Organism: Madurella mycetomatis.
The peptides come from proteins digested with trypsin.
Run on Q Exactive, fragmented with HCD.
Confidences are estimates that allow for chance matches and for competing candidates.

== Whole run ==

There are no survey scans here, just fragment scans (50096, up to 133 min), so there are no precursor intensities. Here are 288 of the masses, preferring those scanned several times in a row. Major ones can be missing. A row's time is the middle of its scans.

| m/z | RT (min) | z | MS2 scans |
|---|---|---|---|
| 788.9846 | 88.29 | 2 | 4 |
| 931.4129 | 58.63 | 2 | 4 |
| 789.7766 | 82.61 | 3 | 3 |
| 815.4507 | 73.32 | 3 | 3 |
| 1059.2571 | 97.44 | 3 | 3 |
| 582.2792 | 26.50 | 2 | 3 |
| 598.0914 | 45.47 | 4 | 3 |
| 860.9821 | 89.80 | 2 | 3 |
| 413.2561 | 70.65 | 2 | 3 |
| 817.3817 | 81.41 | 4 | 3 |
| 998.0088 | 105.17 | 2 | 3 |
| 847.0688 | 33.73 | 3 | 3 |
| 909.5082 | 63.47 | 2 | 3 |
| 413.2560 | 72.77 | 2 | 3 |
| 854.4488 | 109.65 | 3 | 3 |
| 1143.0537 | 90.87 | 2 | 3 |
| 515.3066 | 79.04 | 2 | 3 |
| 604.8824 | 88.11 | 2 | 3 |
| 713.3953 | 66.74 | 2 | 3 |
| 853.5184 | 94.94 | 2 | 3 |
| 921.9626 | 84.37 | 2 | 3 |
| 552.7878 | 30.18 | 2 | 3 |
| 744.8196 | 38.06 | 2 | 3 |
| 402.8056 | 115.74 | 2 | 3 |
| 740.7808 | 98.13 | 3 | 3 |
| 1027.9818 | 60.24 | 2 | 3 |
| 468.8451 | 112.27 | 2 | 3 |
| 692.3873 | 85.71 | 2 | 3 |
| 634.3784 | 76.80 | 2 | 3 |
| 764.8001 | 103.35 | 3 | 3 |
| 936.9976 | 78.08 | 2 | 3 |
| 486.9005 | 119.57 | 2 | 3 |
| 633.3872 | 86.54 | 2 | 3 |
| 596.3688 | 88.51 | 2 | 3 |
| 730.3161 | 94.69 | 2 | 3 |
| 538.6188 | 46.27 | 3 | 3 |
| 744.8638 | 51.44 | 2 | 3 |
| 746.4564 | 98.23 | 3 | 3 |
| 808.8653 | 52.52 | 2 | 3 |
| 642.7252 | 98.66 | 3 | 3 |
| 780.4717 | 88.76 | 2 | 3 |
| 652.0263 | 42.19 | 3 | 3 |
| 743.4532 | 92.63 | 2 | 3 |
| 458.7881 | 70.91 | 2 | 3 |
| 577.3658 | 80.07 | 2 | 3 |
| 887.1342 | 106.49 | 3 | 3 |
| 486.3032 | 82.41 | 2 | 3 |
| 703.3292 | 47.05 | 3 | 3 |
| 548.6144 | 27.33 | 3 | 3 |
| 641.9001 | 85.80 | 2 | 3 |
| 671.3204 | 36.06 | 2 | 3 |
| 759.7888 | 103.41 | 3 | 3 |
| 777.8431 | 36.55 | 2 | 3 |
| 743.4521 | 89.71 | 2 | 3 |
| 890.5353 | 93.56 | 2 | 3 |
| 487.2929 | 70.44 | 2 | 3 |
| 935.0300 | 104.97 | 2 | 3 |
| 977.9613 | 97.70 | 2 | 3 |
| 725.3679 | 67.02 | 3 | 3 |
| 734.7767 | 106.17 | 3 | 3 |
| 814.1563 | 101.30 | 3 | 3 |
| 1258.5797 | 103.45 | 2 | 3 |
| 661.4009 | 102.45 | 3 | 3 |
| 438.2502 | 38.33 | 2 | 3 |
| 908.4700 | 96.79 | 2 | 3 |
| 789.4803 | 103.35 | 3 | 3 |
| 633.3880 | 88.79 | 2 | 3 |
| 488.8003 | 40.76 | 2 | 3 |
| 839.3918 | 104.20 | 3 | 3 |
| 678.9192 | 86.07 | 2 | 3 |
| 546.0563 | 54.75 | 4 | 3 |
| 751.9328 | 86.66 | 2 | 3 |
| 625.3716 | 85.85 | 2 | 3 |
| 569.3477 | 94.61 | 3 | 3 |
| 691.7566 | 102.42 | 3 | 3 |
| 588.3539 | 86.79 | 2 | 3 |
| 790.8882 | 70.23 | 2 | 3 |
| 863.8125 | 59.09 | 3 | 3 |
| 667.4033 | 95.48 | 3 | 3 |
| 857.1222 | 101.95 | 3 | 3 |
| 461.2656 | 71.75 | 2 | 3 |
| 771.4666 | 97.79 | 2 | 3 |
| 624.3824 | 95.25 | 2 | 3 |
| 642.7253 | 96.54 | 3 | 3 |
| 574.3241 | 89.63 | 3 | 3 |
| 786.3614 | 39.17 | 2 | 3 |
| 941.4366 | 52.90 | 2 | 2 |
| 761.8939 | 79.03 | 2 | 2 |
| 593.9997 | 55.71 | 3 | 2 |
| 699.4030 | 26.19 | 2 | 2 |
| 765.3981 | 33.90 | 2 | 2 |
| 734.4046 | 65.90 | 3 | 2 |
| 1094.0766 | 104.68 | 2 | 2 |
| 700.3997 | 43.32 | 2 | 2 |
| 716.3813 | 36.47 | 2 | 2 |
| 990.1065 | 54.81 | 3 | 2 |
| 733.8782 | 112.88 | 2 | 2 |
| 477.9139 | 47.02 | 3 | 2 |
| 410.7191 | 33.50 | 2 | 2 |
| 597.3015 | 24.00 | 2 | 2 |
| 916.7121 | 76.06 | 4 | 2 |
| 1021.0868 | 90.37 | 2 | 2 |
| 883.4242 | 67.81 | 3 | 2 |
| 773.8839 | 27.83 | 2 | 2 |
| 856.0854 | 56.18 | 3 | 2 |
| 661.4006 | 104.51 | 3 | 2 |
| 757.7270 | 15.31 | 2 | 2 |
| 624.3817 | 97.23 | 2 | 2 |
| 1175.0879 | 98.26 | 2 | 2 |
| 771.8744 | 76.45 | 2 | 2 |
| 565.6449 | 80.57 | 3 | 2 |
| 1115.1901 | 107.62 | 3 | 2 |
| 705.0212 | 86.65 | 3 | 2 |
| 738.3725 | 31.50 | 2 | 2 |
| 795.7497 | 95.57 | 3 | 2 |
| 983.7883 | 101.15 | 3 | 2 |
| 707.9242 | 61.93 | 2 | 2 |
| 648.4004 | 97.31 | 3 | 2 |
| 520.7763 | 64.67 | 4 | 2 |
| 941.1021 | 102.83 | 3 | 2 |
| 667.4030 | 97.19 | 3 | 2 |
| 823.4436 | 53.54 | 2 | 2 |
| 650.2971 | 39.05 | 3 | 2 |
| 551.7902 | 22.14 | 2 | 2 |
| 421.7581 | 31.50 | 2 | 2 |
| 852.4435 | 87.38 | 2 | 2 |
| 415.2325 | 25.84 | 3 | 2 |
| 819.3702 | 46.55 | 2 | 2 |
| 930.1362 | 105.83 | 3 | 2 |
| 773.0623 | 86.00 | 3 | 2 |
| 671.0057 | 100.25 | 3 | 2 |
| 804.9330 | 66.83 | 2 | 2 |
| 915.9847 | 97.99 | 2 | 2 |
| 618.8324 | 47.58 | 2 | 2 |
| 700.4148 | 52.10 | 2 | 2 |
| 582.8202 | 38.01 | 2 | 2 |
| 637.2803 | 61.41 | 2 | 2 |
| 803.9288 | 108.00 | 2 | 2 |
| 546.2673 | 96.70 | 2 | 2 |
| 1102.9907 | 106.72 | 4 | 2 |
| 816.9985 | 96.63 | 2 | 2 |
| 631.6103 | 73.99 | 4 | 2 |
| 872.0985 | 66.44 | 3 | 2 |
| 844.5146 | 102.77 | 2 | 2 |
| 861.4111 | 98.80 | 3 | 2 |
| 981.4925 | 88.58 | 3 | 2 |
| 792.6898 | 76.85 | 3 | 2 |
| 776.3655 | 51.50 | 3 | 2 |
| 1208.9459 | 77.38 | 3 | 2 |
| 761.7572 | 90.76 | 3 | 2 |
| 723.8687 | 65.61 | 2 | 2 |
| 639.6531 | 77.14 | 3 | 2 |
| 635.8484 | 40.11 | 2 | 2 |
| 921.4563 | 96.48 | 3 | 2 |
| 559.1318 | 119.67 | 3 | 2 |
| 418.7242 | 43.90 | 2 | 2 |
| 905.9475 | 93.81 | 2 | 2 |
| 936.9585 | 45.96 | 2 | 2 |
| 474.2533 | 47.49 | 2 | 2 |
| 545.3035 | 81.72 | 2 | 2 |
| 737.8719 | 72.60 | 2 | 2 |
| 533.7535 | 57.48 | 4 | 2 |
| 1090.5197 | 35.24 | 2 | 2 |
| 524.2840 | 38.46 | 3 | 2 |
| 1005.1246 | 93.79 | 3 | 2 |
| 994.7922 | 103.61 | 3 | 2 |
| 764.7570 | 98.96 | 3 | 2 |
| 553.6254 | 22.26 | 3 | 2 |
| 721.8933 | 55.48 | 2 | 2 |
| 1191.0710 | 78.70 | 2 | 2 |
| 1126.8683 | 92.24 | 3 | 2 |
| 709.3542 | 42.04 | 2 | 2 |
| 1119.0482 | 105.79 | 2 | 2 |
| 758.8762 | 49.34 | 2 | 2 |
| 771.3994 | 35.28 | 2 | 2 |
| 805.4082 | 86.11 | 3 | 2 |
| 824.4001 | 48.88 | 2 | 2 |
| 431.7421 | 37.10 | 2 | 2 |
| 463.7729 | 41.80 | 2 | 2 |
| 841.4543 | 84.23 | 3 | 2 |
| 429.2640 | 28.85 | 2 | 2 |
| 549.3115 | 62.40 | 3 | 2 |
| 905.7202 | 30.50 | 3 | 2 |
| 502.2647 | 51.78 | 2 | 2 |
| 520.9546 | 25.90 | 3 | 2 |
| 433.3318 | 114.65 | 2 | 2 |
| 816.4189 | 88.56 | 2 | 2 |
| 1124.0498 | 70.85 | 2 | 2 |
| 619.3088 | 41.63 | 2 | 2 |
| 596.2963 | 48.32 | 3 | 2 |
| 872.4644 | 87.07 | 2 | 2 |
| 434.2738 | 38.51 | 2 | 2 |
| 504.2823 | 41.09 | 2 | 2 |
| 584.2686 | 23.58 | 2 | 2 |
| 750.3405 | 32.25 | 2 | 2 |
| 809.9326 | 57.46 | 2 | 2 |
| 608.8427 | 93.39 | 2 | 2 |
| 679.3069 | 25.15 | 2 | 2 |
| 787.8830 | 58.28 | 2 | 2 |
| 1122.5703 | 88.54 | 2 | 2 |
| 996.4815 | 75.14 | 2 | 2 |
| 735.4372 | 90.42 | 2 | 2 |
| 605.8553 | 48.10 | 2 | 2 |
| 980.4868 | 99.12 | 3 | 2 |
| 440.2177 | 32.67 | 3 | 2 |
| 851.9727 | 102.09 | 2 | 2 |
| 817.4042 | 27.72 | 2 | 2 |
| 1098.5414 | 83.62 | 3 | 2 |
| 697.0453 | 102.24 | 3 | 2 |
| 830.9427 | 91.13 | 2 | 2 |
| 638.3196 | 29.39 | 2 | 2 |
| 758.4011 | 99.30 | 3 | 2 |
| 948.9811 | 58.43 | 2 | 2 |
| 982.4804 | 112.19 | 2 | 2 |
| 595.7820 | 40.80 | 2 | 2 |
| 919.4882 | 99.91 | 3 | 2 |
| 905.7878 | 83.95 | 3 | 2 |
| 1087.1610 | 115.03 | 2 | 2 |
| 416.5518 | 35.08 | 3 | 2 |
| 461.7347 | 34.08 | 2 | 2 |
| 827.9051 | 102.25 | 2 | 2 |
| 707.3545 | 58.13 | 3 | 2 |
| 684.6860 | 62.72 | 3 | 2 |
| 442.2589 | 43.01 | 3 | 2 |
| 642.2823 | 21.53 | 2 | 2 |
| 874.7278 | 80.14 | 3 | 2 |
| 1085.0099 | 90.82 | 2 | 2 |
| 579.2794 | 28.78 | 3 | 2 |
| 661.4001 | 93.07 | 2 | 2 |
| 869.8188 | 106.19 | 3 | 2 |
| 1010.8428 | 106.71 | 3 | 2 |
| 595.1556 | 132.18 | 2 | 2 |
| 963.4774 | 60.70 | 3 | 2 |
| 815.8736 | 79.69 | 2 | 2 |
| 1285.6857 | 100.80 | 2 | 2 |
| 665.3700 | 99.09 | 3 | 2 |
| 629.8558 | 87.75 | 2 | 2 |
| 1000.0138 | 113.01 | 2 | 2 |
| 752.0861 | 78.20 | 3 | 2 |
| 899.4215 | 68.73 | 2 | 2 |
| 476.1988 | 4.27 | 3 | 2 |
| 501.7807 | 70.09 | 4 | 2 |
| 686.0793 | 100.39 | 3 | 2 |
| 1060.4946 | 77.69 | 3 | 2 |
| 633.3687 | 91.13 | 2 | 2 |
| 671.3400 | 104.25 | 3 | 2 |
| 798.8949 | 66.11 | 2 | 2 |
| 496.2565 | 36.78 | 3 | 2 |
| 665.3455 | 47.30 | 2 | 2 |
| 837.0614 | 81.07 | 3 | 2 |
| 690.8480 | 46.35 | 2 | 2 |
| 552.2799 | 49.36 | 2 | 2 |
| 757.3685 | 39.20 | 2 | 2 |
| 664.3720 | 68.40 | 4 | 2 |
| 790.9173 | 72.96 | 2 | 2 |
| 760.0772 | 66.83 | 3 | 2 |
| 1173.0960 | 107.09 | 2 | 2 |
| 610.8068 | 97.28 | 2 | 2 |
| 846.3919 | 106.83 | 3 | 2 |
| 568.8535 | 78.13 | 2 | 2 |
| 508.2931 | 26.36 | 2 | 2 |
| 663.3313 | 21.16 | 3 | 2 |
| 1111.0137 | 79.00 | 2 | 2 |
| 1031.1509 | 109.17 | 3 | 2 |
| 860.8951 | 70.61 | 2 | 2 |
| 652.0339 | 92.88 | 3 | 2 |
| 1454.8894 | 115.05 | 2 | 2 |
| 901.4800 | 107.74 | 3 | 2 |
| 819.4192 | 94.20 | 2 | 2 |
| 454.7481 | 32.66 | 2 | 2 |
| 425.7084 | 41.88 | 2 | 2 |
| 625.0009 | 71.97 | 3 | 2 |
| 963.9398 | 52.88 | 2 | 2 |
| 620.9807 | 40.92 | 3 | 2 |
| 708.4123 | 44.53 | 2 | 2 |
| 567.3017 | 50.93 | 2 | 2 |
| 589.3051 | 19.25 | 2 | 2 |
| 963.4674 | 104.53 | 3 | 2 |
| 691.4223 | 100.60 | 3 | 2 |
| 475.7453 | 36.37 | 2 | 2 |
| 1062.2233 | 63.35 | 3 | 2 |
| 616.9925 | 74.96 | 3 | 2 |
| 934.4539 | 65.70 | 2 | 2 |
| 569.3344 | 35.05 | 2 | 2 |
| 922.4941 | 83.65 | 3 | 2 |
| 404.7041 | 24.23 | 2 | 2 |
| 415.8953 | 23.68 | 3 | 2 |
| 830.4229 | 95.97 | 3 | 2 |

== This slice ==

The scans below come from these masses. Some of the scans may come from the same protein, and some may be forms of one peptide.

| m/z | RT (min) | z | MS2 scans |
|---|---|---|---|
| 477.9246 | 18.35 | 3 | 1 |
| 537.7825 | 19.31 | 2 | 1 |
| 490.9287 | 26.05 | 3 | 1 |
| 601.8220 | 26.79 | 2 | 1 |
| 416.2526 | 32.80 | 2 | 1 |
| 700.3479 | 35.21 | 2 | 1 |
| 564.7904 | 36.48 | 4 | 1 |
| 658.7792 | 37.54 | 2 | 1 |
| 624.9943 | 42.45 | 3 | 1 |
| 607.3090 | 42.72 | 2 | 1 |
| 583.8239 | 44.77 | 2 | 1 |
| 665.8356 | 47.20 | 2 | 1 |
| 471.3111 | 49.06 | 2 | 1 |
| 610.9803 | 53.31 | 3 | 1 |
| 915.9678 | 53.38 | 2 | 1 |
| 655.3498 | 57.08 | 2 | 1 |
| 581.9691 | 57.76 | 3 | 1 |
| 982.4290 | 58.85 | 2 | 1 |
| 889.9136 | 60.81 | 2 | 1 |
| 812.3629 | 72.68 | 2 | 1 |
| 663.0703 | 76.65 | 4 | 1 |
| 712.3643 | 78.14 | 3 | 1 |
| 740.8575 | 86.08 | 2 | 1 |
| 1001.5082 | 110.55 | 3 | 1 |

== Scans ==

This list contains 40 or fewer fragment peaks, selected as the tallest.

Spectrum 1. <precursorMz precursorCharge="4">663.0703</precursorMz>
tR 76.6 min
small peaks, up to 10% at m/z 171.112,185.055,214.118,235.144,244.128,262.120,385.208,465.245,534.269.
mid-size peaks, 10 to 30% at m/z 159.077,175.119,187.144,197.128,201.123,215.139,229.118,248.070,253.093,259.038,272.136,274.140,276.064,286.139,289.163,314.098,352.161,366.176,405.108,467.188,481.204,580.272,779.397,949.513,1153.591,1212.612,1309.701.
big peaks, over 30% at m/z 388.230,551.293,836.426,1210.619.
Hits:
* DC(+57.02)EIDVHDIDKVGGFIGDLYVNR [confident, 99%]
Marked peaks: 171.112 (internal IG) | 175.119 (y1) | 201.123 (internal ID-CO) | 214.118 (internal VN) | 229.118 (internal ID) | 244.128 (internal DK) | 248.070 (a2) | 253.093 (internal HD) | 262.120 (internal GGF) | 272.136 (y2-NH3) | 276.064 (b2) | 286.139 (internal IGD) | 289.163 (y2) | 352.161 (internal DVH) | 366.176 (internal HDI) | 388.230 (y3) | 405.108 (b3) | 465.245 (internal IDVH) | 467.188 (internal DVHD) | 481.204 (internal HDID) | 534.269 (y4-NH3) | 551.293 (y4) | 779.397 (y6) | 836.426 (y7) | 949.513 (y8) | 1153.591 (y10) | 1210.619 (y11) | 1309.701 (y12)

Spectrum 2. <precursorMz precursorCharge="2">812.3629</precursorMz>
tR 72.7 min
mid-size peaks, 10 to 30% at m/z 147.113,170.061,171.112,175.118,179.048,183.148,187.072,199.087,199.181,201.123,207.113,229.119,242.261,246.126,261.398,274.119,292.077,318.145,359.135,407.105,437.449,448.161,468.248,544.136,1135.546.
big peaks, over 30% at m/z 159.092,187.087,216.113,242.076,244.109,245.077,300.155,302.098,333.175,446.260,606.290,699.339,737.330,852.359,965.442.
Hits:
* GWDEGLLDMC(+57.02)IGEK picked at isotope +1 [confident, 99%]
Marked peaks: 147.113 (y1) | 159.092 (Imm-W) | 171.112 (internal GL) | 187.072 (internal EG) | 201.123 (internal LD-CO) | 216.113 (a2) | 229.119 (internal LD) | 244.109 (b2) | 245.077 (internal DE) | 292.077 (internal MC(+57.02)) | 300.155 (internal EGL) | 302.098 (internal DEG) | 333.175 (y3) | 359.135 (b3) | 407.105 (internal DMC(+57.02)) | 446.260 (y4) | 606.290 (y5) | 737.330 (y6) | 852.359 (y7) | 965.442 (y8) | 1135.546 (y10)

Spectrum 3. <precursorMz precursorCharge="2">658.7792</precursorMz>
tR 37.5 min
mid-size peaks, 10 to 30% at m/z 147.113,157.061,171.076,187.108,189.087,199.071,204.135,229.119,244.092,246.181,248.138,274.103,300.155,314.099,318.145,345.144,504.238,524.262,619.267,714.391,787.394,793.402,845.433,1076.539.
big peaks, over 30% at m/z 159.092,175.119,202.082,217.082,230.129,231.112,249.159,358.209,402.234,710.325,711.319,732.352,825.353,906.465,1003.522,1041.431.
Hits:
* QFSEDGEWYR [confident, 99%]
Marked peaks: 159.092 (Imm-W) | 175.119 (y1) | 248.138 (a2) | 524.262 (y3) | 710.325 (y5) | 825.353 (y6) | 1041.431 (y8)

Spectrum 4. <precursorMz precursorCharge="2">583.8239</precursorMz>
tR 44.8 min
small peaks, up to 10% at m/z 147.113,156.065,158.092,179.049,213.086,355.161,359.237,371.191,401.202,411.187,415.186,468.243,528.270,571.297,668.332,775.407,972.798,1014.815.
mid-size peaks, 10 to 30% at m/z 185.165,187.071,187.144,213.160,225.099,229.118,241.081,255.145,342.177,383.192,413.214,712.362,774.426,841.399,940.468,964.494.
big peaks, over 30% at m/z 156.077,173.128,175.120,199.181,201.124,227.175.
Hits:
* ILVEEGLASVH [confident, 99%]
Marked peaks: 156.077 (y1) | 185.165 (internal LV-CO) | 187.071 (internal EG) | 199.181 (a2) | 201.124 (internal VE-CO) | 213.160 (internal LV) | 227.175 (b2) | 229.118 (internal VE) | 255.145 (y2) | 342.177 (y3) | 371.191 (internal EGLA) | 413.214 (y4) | 712.362 (y7) | 841.399 (y8) | 940.468 (y9)

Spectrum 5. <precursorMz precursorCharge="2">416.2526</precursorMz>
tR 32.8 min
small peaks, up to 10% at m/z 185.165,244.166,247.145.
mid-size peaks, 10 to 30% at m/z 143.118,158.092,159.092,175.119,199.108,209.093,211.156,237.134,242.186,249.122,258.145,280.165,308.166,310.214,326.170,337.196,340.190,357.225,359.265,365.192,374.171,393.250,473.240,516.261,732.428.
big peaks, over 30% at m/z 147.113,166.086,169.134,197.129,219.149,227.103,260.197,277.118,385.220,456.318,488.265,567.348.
Hits:
* VFEPVIK [confident, 99%]
Marked peaks: 147.113 (y1) | 219.149 (a2) | 242.186 (y2-H2O) | 247.145 (b2) | 260.197 (y2) | 310.214 (internal PVI) | 326.170 (internal EPV) | 359.265 (y3) | 374.171 (internal FEP) | 456.318 (y4) | 473.240 (b4) | 567.348 (y5-H2O) | 732.428 (y6)

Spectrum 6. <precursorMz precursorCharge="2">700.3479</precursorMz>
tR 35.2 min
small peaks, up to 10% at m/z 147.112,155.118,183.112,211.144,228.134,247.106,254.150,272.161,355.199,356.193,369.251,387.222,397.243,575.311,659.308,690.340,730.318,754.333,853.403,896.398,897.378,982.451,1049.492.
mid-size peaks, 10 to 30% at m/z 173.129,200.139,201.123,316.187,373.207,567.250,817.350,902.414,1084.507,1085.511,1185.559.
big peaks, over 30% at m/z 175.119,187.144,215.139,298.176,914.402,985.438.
Hits:
* TLTVAPSYGYGDR [confident, 99%]
Marked peaks: 173.129 (internal TV-CO) | 175.119 (y1) | 183.112 (internal TV-H2O) | 187.144 (a2) | 201.123 (internal TV) | 215.139 (b2) | 254.150 (internal TVA-H2O) | 272.161 (internal TVA) | 298.176 (b3-H2O) | 316.187 (b3) | 355.199 (internal VAPS) | 397.243 (b4-H2O) | 567.250 (y5) | 730.318 (y6) | 817.350 (y7) | 896.398 (y8-H2O) | 897.378 (y8-NH3) | 914.402 (y8) | 985.438 (y9) | 1084.507 (y10) | 1085.511 (y10 isotope) | 1185.559 (y11)

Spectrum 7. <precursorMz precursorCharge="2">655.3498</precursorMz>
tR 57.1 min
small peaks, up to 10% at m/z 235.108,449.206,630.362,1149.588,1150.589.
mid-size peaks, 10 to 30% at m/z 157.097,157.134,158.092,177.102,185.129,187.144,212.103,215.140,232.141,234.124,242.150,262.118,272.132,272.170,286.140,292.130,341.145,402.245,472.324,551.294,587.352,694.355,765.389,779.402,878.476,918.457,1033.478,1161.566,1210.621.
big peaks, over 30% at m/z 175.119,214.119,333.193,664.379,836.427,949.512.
Relative to scan 1, the neutral mass is about 1339.57 Da lighter. Shared peaks include scan 1's y1, y4, y6, y7, y8 and y11.
Hits:
* VGGFIGDLYVNR [confident, 99%]
Marked peaks: 157.097 (b2) | 158.092 (y1-NH3) | 175.119 (y1) | 214.119 (b3) | 262.118 (internal GGF) | 272.132 (y2-NH3) | 286.140 (internal IGD) | 449.206 (internal GDLY) | 551.294 (y4) | 664.379 (y5) | 779.402 (y6) | 836.427 (y7) | 949.512 (y8) | 1210.621 (y11)

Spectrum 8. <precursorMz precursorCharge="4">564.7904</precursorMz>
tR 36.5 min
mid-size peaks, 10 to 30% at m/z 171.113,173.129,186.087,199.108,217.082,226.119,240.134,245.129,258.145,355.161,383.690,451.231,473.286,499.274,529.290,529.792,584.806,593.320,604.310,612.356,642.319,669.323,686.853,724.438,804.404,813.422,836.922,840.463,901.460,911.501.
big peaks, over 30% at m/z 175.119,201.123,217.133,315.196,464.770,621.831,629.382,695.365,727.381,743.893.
Hits:
* TPQEKGEPFGQEALDLANRR [confident, 99%]
Marked peaks: 171.113 (a2) | 175.119 (y1) | 186.087 (internal GQ) | 199.108 (b2) | 217.133 (internal PF-CO) | 226.119 (internal PQ) | 240.134 (internal EK-H2O) | 245.129 (internal PF) | 258.145 (internal EK) | 315.196 (y5^2) | 355.161 (internal PQE) | 464.770 (y8^2) | 499.274 (y4-NH3) | 529.290 (y9^2) | 584.806 (y10-NH3^2) | 593.320 (y10^2) | 612.356 (y5-NH3) | 621.831 (y11^2) | 629.382 (y5) | 669.323 (internal PQEKGE) | 686.853 (y12-NH3^2) | 695.365 (y12^2) | 727.381 (y6-NH3) | 743.893 (y13^2) | 836.922 (y15^2) | 840.463 (y7-NH3) | 911.501 (y8-NH3)

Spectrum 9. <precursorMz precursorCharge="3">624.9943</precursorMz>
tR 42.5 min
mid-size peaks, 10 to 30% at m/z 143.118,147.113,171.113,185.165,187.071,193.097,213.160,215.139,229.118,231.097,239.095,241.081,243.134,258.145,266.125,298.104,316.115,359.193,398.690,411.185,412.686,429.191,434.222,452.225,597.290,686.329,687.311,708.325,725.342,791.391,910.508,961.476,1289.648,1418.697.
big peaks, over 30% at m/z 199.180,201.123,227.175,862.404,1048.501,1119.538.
Relative to scan 4, the neutral mass is about 706.33 Da heavier. Shared peaks include that scan's b2. Shifted by that mass: scan 4's y1 to 862.404 (y7 here), y2 to 961.476 (y8 here), y3 to 1048.501 (y9 here), y4 to 1119.538 (y10 here), y7 to 1418.697 (y13 here).
Hits:
* ILVEEGLASVHQYSAEK [confident, 99%]
Marked peaks: 143.118 (internal GL-CO) | 147.113 (y1) | 171.113 (internal GL) | 185.165 (internal LV-CO) | 187.071 (internal EG) | 199.180 (a2) | 201.123 (internal VE-CO) | 213.160 (internal LV) | 227.175 (b2) | 229.118 (internal VE) | 258.145 (y2-H2O) | 266.125 (internal HQ) | 298.104 (internal EEG-H2O) | 316.115 (internal EEG) | 429.191 (internal HQY) | 434.222 (y4) | 452.225 (internal SVHQ) | 597.290 (y5) | 708.325 (y6-NH3) | 725.342 (y6) | 862.404 (y7) | 961.476 (y8) | 1048.501 (y9) | 1119.538 (y10) | 1289.648 (y12) | 1418.697 (y13)

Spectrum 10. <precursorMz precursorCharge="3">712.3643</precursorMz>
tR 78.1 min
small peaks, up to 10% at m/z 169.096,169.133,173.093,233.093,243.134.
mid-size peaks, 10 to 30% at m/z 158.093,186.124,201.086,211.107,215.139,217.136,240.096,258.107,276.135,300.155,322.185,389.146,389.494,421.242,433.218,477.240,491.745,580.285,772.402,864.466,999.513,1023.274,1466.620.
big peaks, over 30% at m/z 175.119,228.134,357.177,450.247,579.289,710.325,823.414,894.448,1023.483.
Hits:
* VQEIGKGTDALEALMEQFR [confident, 99%]
Marked peaks: 158.093 (y1-NH3) | 173.093 (internal EA-CO) | 175.119 (y1) | 186.124 (internal GK) | 201.086 (internal EA) | 211.107 (b2-NH3) | 215.139 (internal EI-CO) | 228.134 (b2) | 240.096 (internal QE-H2O) | 243.134 (internal EI) | 258.107 (internal QE) | 276.135 (internal QF) | 300.155 (internal EIG) | 322.185 (y2) | 357.177 (b3) | 389.146 (internal MEQ) | 433.218 (y3-NH3) | 450.247 (y3) | 491.745 (b10-NH3^2) | 579.289 (y4) | 710.325 (y5) | 823.414 (y6) | 894.448 (y7) | 999.513 (b10) | 1023.483 (y8)

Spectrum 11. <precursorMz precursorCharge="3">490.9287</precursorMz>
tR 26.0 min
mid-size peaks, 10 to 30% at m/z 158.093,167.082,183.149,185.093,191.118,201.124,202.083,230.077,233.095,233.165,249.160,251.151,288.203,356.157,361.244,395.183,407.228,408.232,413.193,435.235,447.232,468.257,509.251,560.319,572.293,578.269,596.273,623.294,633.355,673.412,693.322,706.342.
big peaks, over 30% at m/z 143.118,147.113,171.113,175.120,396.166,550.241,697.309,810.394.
Hits:
* QFHLNPTNSATIK [probable, 90%]
Marked peaks: 147.113 (y1) | 251.151 (y5-H2O^2) | 361.244 (y3) | 395.183 (b3-H2O) | 396.166 (b3-NH3) | 407.228 (y8-H2O^2) | 413.193 (b3) | 509.251 (b4-NH3) | 623.294 (b5-NH3) | 633.355 (y6)

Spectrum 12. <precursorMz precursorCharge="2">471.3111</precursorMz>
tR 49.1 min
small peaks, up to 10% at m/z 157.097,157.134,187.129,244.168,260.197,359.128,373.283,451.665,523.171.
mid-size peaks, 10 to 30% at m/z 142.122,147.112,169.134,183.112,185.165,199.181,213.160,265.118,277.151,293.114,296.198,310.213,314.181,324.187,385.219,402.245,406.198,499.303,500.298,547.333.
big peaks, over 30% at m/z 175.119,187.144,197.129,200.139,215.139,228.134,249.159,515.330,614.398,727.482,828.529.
Hits:
* ITLVLAGVR [confident, 99%]
Marked peaks: 157.097 (internal GV) | 175.119 (y1) | 185.165 (internal LV-CO) | 187.144 (a2) | 197.129 (b2-H2O) | 213.160 (internal LV) | 215.139 (b2) | 228.134 (internal AGV) | 310.213 (b3-H2O) | 314.181 (y3-NH3) | 385.219 (y4-NH3) | 402.245 (y4) | 515.330 (y5) | 614.398 (y6) | 727.482 (y7) | 828.529 (y8)

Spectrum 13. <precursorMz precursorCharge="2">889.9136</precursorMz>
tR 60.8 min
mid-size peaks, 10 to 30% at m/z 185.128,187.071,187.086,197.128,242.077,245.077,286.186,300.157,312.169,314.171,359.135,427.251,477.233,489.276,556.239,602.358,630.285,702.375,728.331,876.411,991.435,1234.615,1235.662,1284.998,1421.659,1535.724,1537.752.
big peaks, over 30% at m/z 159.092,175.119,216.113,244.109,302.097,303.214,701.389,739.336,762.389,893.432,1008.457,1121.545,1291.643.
Hits:
* GWDEGLLDMC(+57.02)IGEKR [confident, 99%]
Marked peaks: 159.092 (Imm-W) | 175.119 (y1) | 187.071 (internal EG) | 216.113 (a2) | 244.109 (b2) | 245.077 (internal DE) | 286.186 (y2-NH3) | 300.157 (internal EGL) | 302.097 (internal DEG) | 303.214 (y2) | 359.135 (b3) | 489.276 (y4) | 602.358 (y5) | 762.389 (y6) | 876.411 (y7-NH3) | 893.432 (y7) | 991.435 (y8-NH3) | 1008.457 (y8) | 1121.545 (y9) | 1234.615 (y10) | 1291.643 (y11) | 1535.724 (y13)

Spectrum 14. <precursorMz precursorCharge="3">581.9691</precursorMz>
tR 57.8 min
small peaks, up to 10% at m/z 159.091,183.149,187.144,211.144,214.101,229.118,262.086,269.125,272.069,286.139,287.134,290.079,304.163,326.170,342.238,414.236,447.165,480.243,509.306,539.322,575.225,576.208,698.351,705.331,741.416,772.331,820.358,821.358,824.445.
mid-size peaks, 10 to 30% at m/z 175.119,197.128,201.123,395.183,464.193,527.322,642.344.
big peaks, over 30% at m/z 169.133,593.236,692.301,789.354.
Hits:
* DGLKIDVTLPVEC(+57.02)ER [confident, 99%]
Marked peaks: 169.133 (internal PV-CO) | 175.119 (y1) | 183.149 (internal LP-CO) | 197.128 (internal PV) | 201.123 (internal VT) | 211.144 (internal LP) | 229.118 (internal ID) | 262.086 (internal EC(+57.02)-CO) | 272.069 (internal EC(+57.02)-H2O) | 286.139 (b3) | 287.134 (y2-NH3) | 290.079 (internal EC(+57.02)) | 304.163 (y2) | 326.170 (internal PVE) | 395.183 (y6^2) | 414.236 (b4) | 447.165 (y3-NH3) | 464.193 (y3) | 509.306 (b5-H2O) | 527.322 (b5) | 575.225 (y4-H2O) | 576.208 (y4-NH3) | 593.236 (y4) | 642.344 (b6) | 692.301 (y5) | 741.416 (b7) | 772.331 (y6-NH3) | 789.354 (y6) | 824.445 (b8-H2O)

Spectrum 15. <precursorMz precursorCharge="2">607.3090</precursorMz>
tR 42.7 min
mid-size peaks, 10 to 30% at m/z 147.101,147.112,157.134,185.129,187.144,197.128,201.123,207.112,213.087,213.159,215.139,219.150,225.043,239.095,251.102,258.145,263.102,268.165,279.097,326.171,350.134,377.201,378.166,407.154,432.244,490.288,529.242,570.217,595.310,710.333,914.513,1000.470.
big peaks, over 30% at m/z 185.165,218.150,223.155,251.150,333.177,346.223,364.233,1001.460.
Hits:
* LVGSFDYVDAK [confident, 99%]
Marked peaks: 147.112 (y1) | 185.165 (a2) | 201.123 (y2-NH3) | 213.159 (b2) | 218.150 (y2) | 333.177 (y3) | 350.134 (internal SFD) | 378.166 (internal DYV) | 407.154 (internal GSFD) | 432.244 (y4) | 595.310 (y5) | 710.333 (y6) | 1001.460 (y9)

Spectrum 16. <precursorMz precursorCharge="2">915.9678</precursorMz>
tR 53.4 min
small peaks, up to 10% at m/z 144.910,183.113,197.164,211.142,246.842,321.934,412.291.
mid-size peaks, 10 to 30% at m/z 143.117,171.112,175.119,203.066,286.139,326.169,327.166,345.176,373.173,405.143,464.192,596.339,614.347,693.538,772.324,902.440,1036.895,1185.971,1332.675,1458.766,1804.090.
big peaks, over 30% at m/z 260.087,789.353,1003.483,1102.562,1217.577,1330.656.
Against scan 14, this peptide measures about 87.04 Da heavier. The peaks in common include scan 14's y1, y3 and y6. Moved by the same mass: scan 14's b3 to 373.173 (b4 here), b5 to 614.347 (b6 here).
Hits:
* SDGLKIDVTLPVEC(+57.02)ER [confident, 99%]
Marked peaks: 143.117 (internal GL-CO) | 171.112 (internal GL) | 175.119 (y1) | 203.066 (b2) | 211.142 (internal LP) | 260.087 (b3) | 286.139 (internal DGL) | 326.169 (internal PVE) | 345.176 (a4) | 373.173 (b4) | 412.291 (internal GLKI) | 464.192 (y3) | 596.339 (b6-H2O) | 614.347 (b6) | 772.324 (y6-NH3) | 789.353 (y6) | 902.440 (y7) | 1003.483 (y8) | 1102.562 (y9) | 1217.577 (y10) | 1330.656 (y11) | 1458.766 (y12)

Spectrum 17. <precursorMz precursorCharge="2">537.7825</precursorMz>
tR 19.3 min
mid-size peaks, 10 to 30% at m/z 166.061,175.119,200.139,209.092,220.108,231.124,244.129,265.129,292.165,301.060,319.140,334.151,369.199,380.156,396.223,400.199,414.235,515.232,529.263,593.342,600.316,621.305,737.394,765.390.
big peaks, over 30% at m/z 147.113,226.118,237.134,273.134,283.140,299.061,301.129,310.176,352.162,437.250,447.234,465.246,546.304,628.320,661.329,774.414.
Hits:
* GDKIDVHYK [confident, 99%]
Marked peaks: 147.113 (y1) | 237.134 (internal VH) | 244.129 (internal DK) | 273.134 (internal HY-CO) | 283.140 (b3-H2O) | 292.165 (y2-H2O) | 301.129 (internal HY) | 310.176 (y2) | 352.162 (internal DVH) | 396.223 (b4-H2O) | 400.199 (internal VHY) | 414.235 (b4) | 447.234 (y3) | 465.246 (internal IDVH) | 529.263 (b5) | 546.304 (y4) | 661.329 (y5) | 737.394 (a7) | 765.390 (b7) | 774.414 (y6)

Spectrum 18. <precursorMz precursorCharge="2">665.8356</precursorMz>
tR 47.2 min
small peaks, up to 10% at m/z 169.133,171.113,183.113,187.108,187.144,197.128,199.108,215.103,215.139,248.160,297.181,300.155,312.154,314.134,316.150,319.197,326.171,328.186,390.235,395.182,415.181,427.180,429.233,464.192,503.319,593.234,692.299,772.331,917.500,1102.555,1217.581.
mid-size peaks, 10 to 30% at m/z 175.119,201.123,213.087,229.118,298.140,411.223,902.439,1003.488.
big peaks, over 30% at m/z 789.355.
Relative to scan 14, the neutral mass is about 413.23 Da lighter. The peaks in common include scan 14's y1, y3, y4, y5, y6 and y6^2. Shifted by that mass: that scan's b6 to 229.118 (b2 here), b7 to 328.186 (b3 here).
Hits:
* IDVTLPVEC(+57.02)ER [confident, 99%]
Marked peaks: 169.133 (internal PV-CO) | 175.119 (y1) | 187.108 (internal DV-CO) | 187.144 (internal TL-CO) | 197.128 (internal PV) | 201.123 (a2) | 215.103 (internal DV) | 215.139 (internal TL) | 229.118 (b2) | 298.140 (internal DVT-H2O) | 316.150 (internal DVT) | 326.171 (internal PVE) | 328.186 (b3) | 395.182 (y6^2) | 411.223 (b4-H2O) | 429.233 (b4) | 464.192 (y3) | 593.234 (y4) | 692.299 (y5) | 772.331 (y6-NH3) | 789.355 (y6) | 902.439 (y7) | 1003.488 (y8) | 1102.555 (y9) | 1217.581 (y10)

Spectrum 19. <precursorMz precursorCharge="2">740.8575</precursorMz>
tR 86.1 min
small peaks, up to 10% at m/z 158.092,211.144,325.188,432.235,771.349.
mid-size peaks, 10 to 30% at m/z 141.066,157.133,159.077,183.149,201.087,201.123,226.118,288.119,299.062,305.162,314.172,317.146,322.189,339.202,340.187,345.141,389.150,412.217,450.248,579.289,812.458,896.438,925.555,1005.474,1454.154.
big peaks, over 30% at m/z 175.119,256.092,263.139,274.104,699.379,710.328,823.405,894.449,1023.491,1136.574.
Relative to scan 10, this peptide measures about 654.37 Da lighter. Recurring here: that scan's y1, y2, y3, y4, y5, y6, y7 and y8. Shifted by that mass: that scan's b10 to 345.141 (b4 here).
Hits:
* GTDALEALMEQFR [confident, 99%]
Marked peaks: 141.066 (b2-H2O) | 158.092 (y1-NH3) | 159.077 (b2) | 175.119 (y1) | 201.087 (internal EA) | 256.092 (b3-H2O) | 274.104 (b3) | 288.119 (internal TDA) | 305.162 (y2-NH3) | 314.172 (internal ALE) | 317.146 (a4) | 322.189 (y2) | 345.141 (b4) | 389.150 (internal MEQ) | 412.217 (y6^2) | 432.235 (y3-H2O) | 450.248 (y3) | 579.289 (y4) | 710.328 (y5) | 823.405 (y6) | 894.449 (y7) | 1005.474 (y8-H2O) | 1023.491 (y8) | 1136.574 (y9)

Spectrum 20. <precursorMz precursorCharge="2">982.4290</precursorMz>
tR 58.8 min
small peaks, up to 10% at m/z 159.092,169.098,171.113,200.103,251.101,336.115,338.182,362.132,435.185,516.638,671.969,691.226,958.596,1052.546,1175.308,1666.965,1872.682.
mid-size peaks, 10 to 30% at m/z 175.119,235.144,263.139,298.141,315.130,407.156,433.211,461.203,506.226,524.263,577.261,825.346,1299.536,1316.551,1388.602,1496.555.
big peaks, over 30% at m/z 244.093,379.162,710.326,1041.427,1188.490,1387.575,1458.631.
Against scan 3, this peptide measures about 647.30 Da heavier. Recurring here: scan 3's y1, y3, y5, y6 and y8.
Hits:
* AGDYVAAQFSEDGEWYR [confident, 99%]
Marked peaks: 159.092 (Imm-W) | 171.113 (internal VA) | 175.119 (y1) | 200.103 (internal AQ) | 235.144 (internal YV-CO) | 244.093 (b3) | 263.139 (internal YV) | 338.182 (y2) | 379.162 (a4) | 407.156 (b4) | 435.185 (internal GDYV) | 506.226 (b5) | 524.263 (y3) | 577.261 (b6) | 710.326 (y5) | 825.346 (y6) | 1041.427 (y8) | 1188.490 (y9) | 1299.536 (y10-NH3) | 1316.551 (y10) | 1387.575 (y11) | 1458.631 (y12)

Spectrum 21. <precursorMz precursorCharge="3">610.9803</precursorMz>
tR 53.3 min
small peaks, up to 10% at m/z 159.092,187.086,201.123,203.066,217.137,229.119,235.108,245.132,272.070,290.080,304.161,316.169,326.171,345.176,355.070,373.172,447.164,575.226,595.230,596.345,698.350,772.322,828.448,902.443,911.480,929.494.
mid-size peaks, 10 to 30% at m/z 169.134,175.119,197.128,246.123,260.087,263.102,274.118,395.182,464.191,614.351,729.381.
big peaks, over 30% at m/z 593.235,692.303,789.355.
The same neutral mass as scan 16, in a different charge state and at about the same time. The peaks in common include that scan's b2, b3, b4, b6, y1, y3, y6 and y7.
Hits:
* SDGLKIDVTLPVEC(+57.02)ER [confident, 99%]
Marked peaks: 169.134 (internal PV-CO) | 175.119 (y1) | 197.128 (internal PV) | 201.123 (internal VT) | 203.066 (b2) | 229.119 (internal ID) | 260.087 (b3) | 272.070 (internal EC(+57.02)-H2O) | 290.080 (internal EC(+57.02)) | 304.161 (y2) | 326.171 (internal PVE) | 345.176 (a4) | 373.172 (b4) | 395.182 (y6^2) | 447.164 (y3-NH3) | 464.191 (y3) | 575.226 (y4-H2O) | 593.235 (y4) | 596.345 (b6-H2O) | 614.351 (b6) | 692.303 (y5) | 729.381 (b7) | 772.322 (y6-NH3) | 789.355 (y6) | 828.448 (b8) | 902.443 (y7) | 911.480 (b9-H2O) | 929.494 (b9)

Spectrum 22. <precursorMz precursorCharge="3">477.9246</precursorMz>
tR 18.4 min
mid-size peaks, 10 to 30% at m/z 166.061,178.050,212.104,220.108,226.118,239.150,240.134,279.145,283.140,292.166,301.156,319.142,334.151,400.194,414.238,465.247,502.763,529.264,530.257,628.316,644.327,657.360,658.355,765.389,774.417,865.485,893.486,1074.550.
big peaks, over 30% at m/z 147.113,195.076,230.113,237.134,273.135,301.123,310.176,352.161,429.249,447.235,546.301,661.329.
Relative to scan 17, the neutral mass is about 357.20 Da heavier. Recurring here: scan 17's y1, y2, y3, y4, y5 and y6.
Hits:
* TQKGDKIDVHYK [confident, 99%]
Marked peaks: 147.113 (y1) | 212.104 (b2-H2O) | 230.113 (b2) | 237.134 (internal VH) | 292.166 (y2-H2O) | 310.176 (y2) | 352.161 (internal DVH) | 414.238 (internal GDKI) | 429.249 (internal KGDK) | 447.235 (y3) | 465.247 (internal IDVH) | 529.264 (y9-NH3^2) | 530.257 (b5) | 546.301 (y4) | 658.355 (b6) | 661.329 (y5) | 774.417 (y6) | 1074.550 (y9)

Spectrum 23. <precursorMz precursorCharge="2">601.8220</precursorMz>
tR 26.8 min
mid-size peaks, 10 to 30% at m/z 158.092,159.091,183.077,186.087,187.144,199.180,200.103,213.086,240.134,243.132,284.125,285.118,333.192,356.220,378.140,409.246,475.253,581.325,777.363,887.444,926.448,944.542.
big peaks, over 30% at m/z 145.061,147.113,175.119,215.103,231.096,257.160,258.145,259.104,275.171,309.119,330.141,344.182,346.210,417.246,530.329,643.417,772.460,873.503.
Hits:
* SGNATELLAAQK [confident, 99%]
Marked peaks: 145.061 (b2) | 147.113 (y1) | 158.092 (internal NA-CO) | 186.087 (internal NA) | 200.103 (internal AQ) | 213.086 (internal TE-H2O) | 231.096 (internal TE) | 243.132 (internal EL) | 257.160 (y2-H2O) | 258.145 (y2-NH3) | 259.104 (b3) | 275.171 (y2) | 330.141 (b4) | 344.182 (internal TEL) | 346.210 (y3) | 356.220 (internal ELL) | 417.246 (y4) | 530.329 (y5) | 643.417 (y6) | 772.460 (y7) | 873.503 (y8) | 944.542 (y9)

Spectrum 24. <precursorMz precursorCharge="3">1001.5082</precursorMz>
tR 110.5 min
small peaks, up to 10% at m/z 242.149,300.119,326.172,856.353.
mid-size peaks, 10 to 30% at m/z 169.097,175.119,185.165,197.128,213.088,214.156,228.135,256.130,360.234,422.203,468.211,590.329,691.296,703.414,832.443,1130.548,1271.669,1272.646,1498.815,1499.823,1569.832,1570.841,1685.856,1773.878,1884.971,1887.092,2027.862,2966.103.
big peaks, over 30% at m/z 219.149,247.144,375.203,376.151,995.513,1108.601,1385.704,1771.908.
Hits:
* FVQLPASPDYLSDAINYLYELTEGKR [confident, 99%]
Marked peaks: 169.097 (internal PA) | 175.119 (y1) | 213.088 (internal PD) | 214.156 (internal QL-CO) | 219.149 (a2) | 228.135 (internal VQ) | 242.149 (internal QL) | 247.144 (b2) | 256.130 (internal PAS) | 300.119 (internal SPD) | 360.234 (y3) | 375.203 (b3) | 376.151 (internal PDY) | 468.211 (internal PASPD) | 590.329 (y5) | 691.296 (internal PDYLSD) | 703.414 (y6) | 832.443 (y7) | 995.513 (y8) | 1108.601 (y9) | 1130.548 (y19^2) | 1271.669 (y10) | 1385.704 (y11) | 1498.815 (y12) | 1499.823 (y12 isotope) | 1569.832 (y13) | 1570.841 (y13 isotope) | 1771.908 (y15) | 1884.971 (y16)

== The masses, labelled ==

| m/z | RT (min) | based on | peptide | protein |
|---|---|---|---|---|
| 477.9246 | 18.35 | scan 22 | TQKGDKIDVHYK | peptidylprolyl isomerase (A0A175VU80) |
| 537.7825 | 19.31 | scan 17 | GDKIDVHYK | peptidylprolyl isomerase (A0A175VU80) |
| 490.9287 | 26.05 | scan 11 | QFHLNPTNSATIK | Probable endonuclease LCL3 (A0A175VX81) |
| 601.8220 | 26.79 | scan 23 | SGNATELLAAQK | Probable endonuclease LCL3 (A0A175VX81) |
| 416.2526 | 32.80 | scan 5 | VFEPVIK | Probable endonuclease LCL3 (A0A175VX81) |
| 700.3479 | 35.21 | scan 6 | TLTVAPSYGYGDR | peptidylprolyl isomerase (A0A175VU80) |
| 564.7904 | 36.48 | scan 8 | TPQEKGEPFGQEALDLANRR | Probable endonuclease LCL3 (A0A175VX81) |
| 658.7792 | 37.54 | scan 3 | QFSEDGEWYR | Probable endonuclease LCL3 (A0A175VX81) |
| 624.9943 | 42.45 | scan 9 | ILVEEGLASVHQYSAEK | Probable endonuclease LCL3 (A0A175VX81) |
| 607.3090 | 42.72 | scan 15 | LVGSFDYVDAK | Probable endonuclease LCL3 (A0A175VX81) |
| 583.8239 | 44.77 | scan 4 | ILVEEGLASVH | Probable endonuclease LCL3 (A0A175VX81) |
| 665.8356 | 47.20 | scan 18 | IDVTLPVEC(+57.02)ER | peptidylprolyl isomerase (A0A175VU80) |
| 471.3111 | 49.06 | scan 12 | ITLVLAGVR | Probable endonuclease LCL3 (A0A175VX81) |
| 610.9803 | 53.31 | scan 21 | SDGLKIDVTLPVEC(+57.02)ER | peptidylprolyl isomerase (A0A175VU80) |
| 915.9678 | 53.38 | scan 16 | SDGLKIDVTLPVEC(+57.02)ER | peptidylprolyl isomerase (A0A175VU80) |
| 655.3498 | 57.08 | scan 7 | VGGFIGDLYVNR | Probable endonuclease LCL3 (A0A175VX81) |
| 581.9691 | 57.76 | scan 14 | DGLKIDVTLPVEC(+57.02)ER | peptidylprolyl isomerase (A0A175VU80) |
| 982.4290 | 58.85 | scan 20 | AGDYVAAQFSEDGEWYR | Probable endonuclease LCL3 (A0A175VX81) |
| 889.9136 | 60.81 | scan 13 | GWDEGLLDMC(+57.02)IGEKR | peptidylprolyl isomerase (A0A175VU80) |
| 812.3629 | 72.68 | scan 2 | GWDEGLLDMC(+57.02)IGEK picked at isotope +1 | peptidylprolyl isomerase (A0A175VU80) |
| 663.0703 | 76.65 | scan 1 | DC(+57.02)EIDVHDIDKVGGFIGDLYVNR | Probable endonuclease LCL3 (A0A175VX81) |
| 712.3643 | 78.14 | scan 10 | VQEIGKGTDALEALMEQFR | Probable endonuclease LCL3 (A0A175VX81) |
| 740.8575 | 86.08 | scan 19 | GTDALEALMEQFR | Probable endonuclease LCL3 (A0A175VX81) |
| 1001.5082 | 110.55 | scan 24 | FVQLPASPDYLSDAINYLYELTEGKR | Probable endonuclease LCL3 (A0A175VX81) |

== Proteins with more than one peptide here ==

- Scans 1, 3, 4, 5, 7, 8, 9, 10, 11, 12, 15, 19, 20, 23 and 24: 15 peptides of Probable endonuclease LCL3 (MMYC01_207654, A0A175VX81). These scans cover residues 508-516, 523-542, 547-569, 575-603, 664-695, 700-716, 771-807 and 854-860 of its 885 residues.
- Scans 2, 6, 13, 14, 16, 17, 18, 21 and 22: 8 peptides of peptidylprolyl isomerase (MMYC01_208416, A0A175VU80). These scans cover residues 21-36, 38-49 and 81-108 of its 185 residues.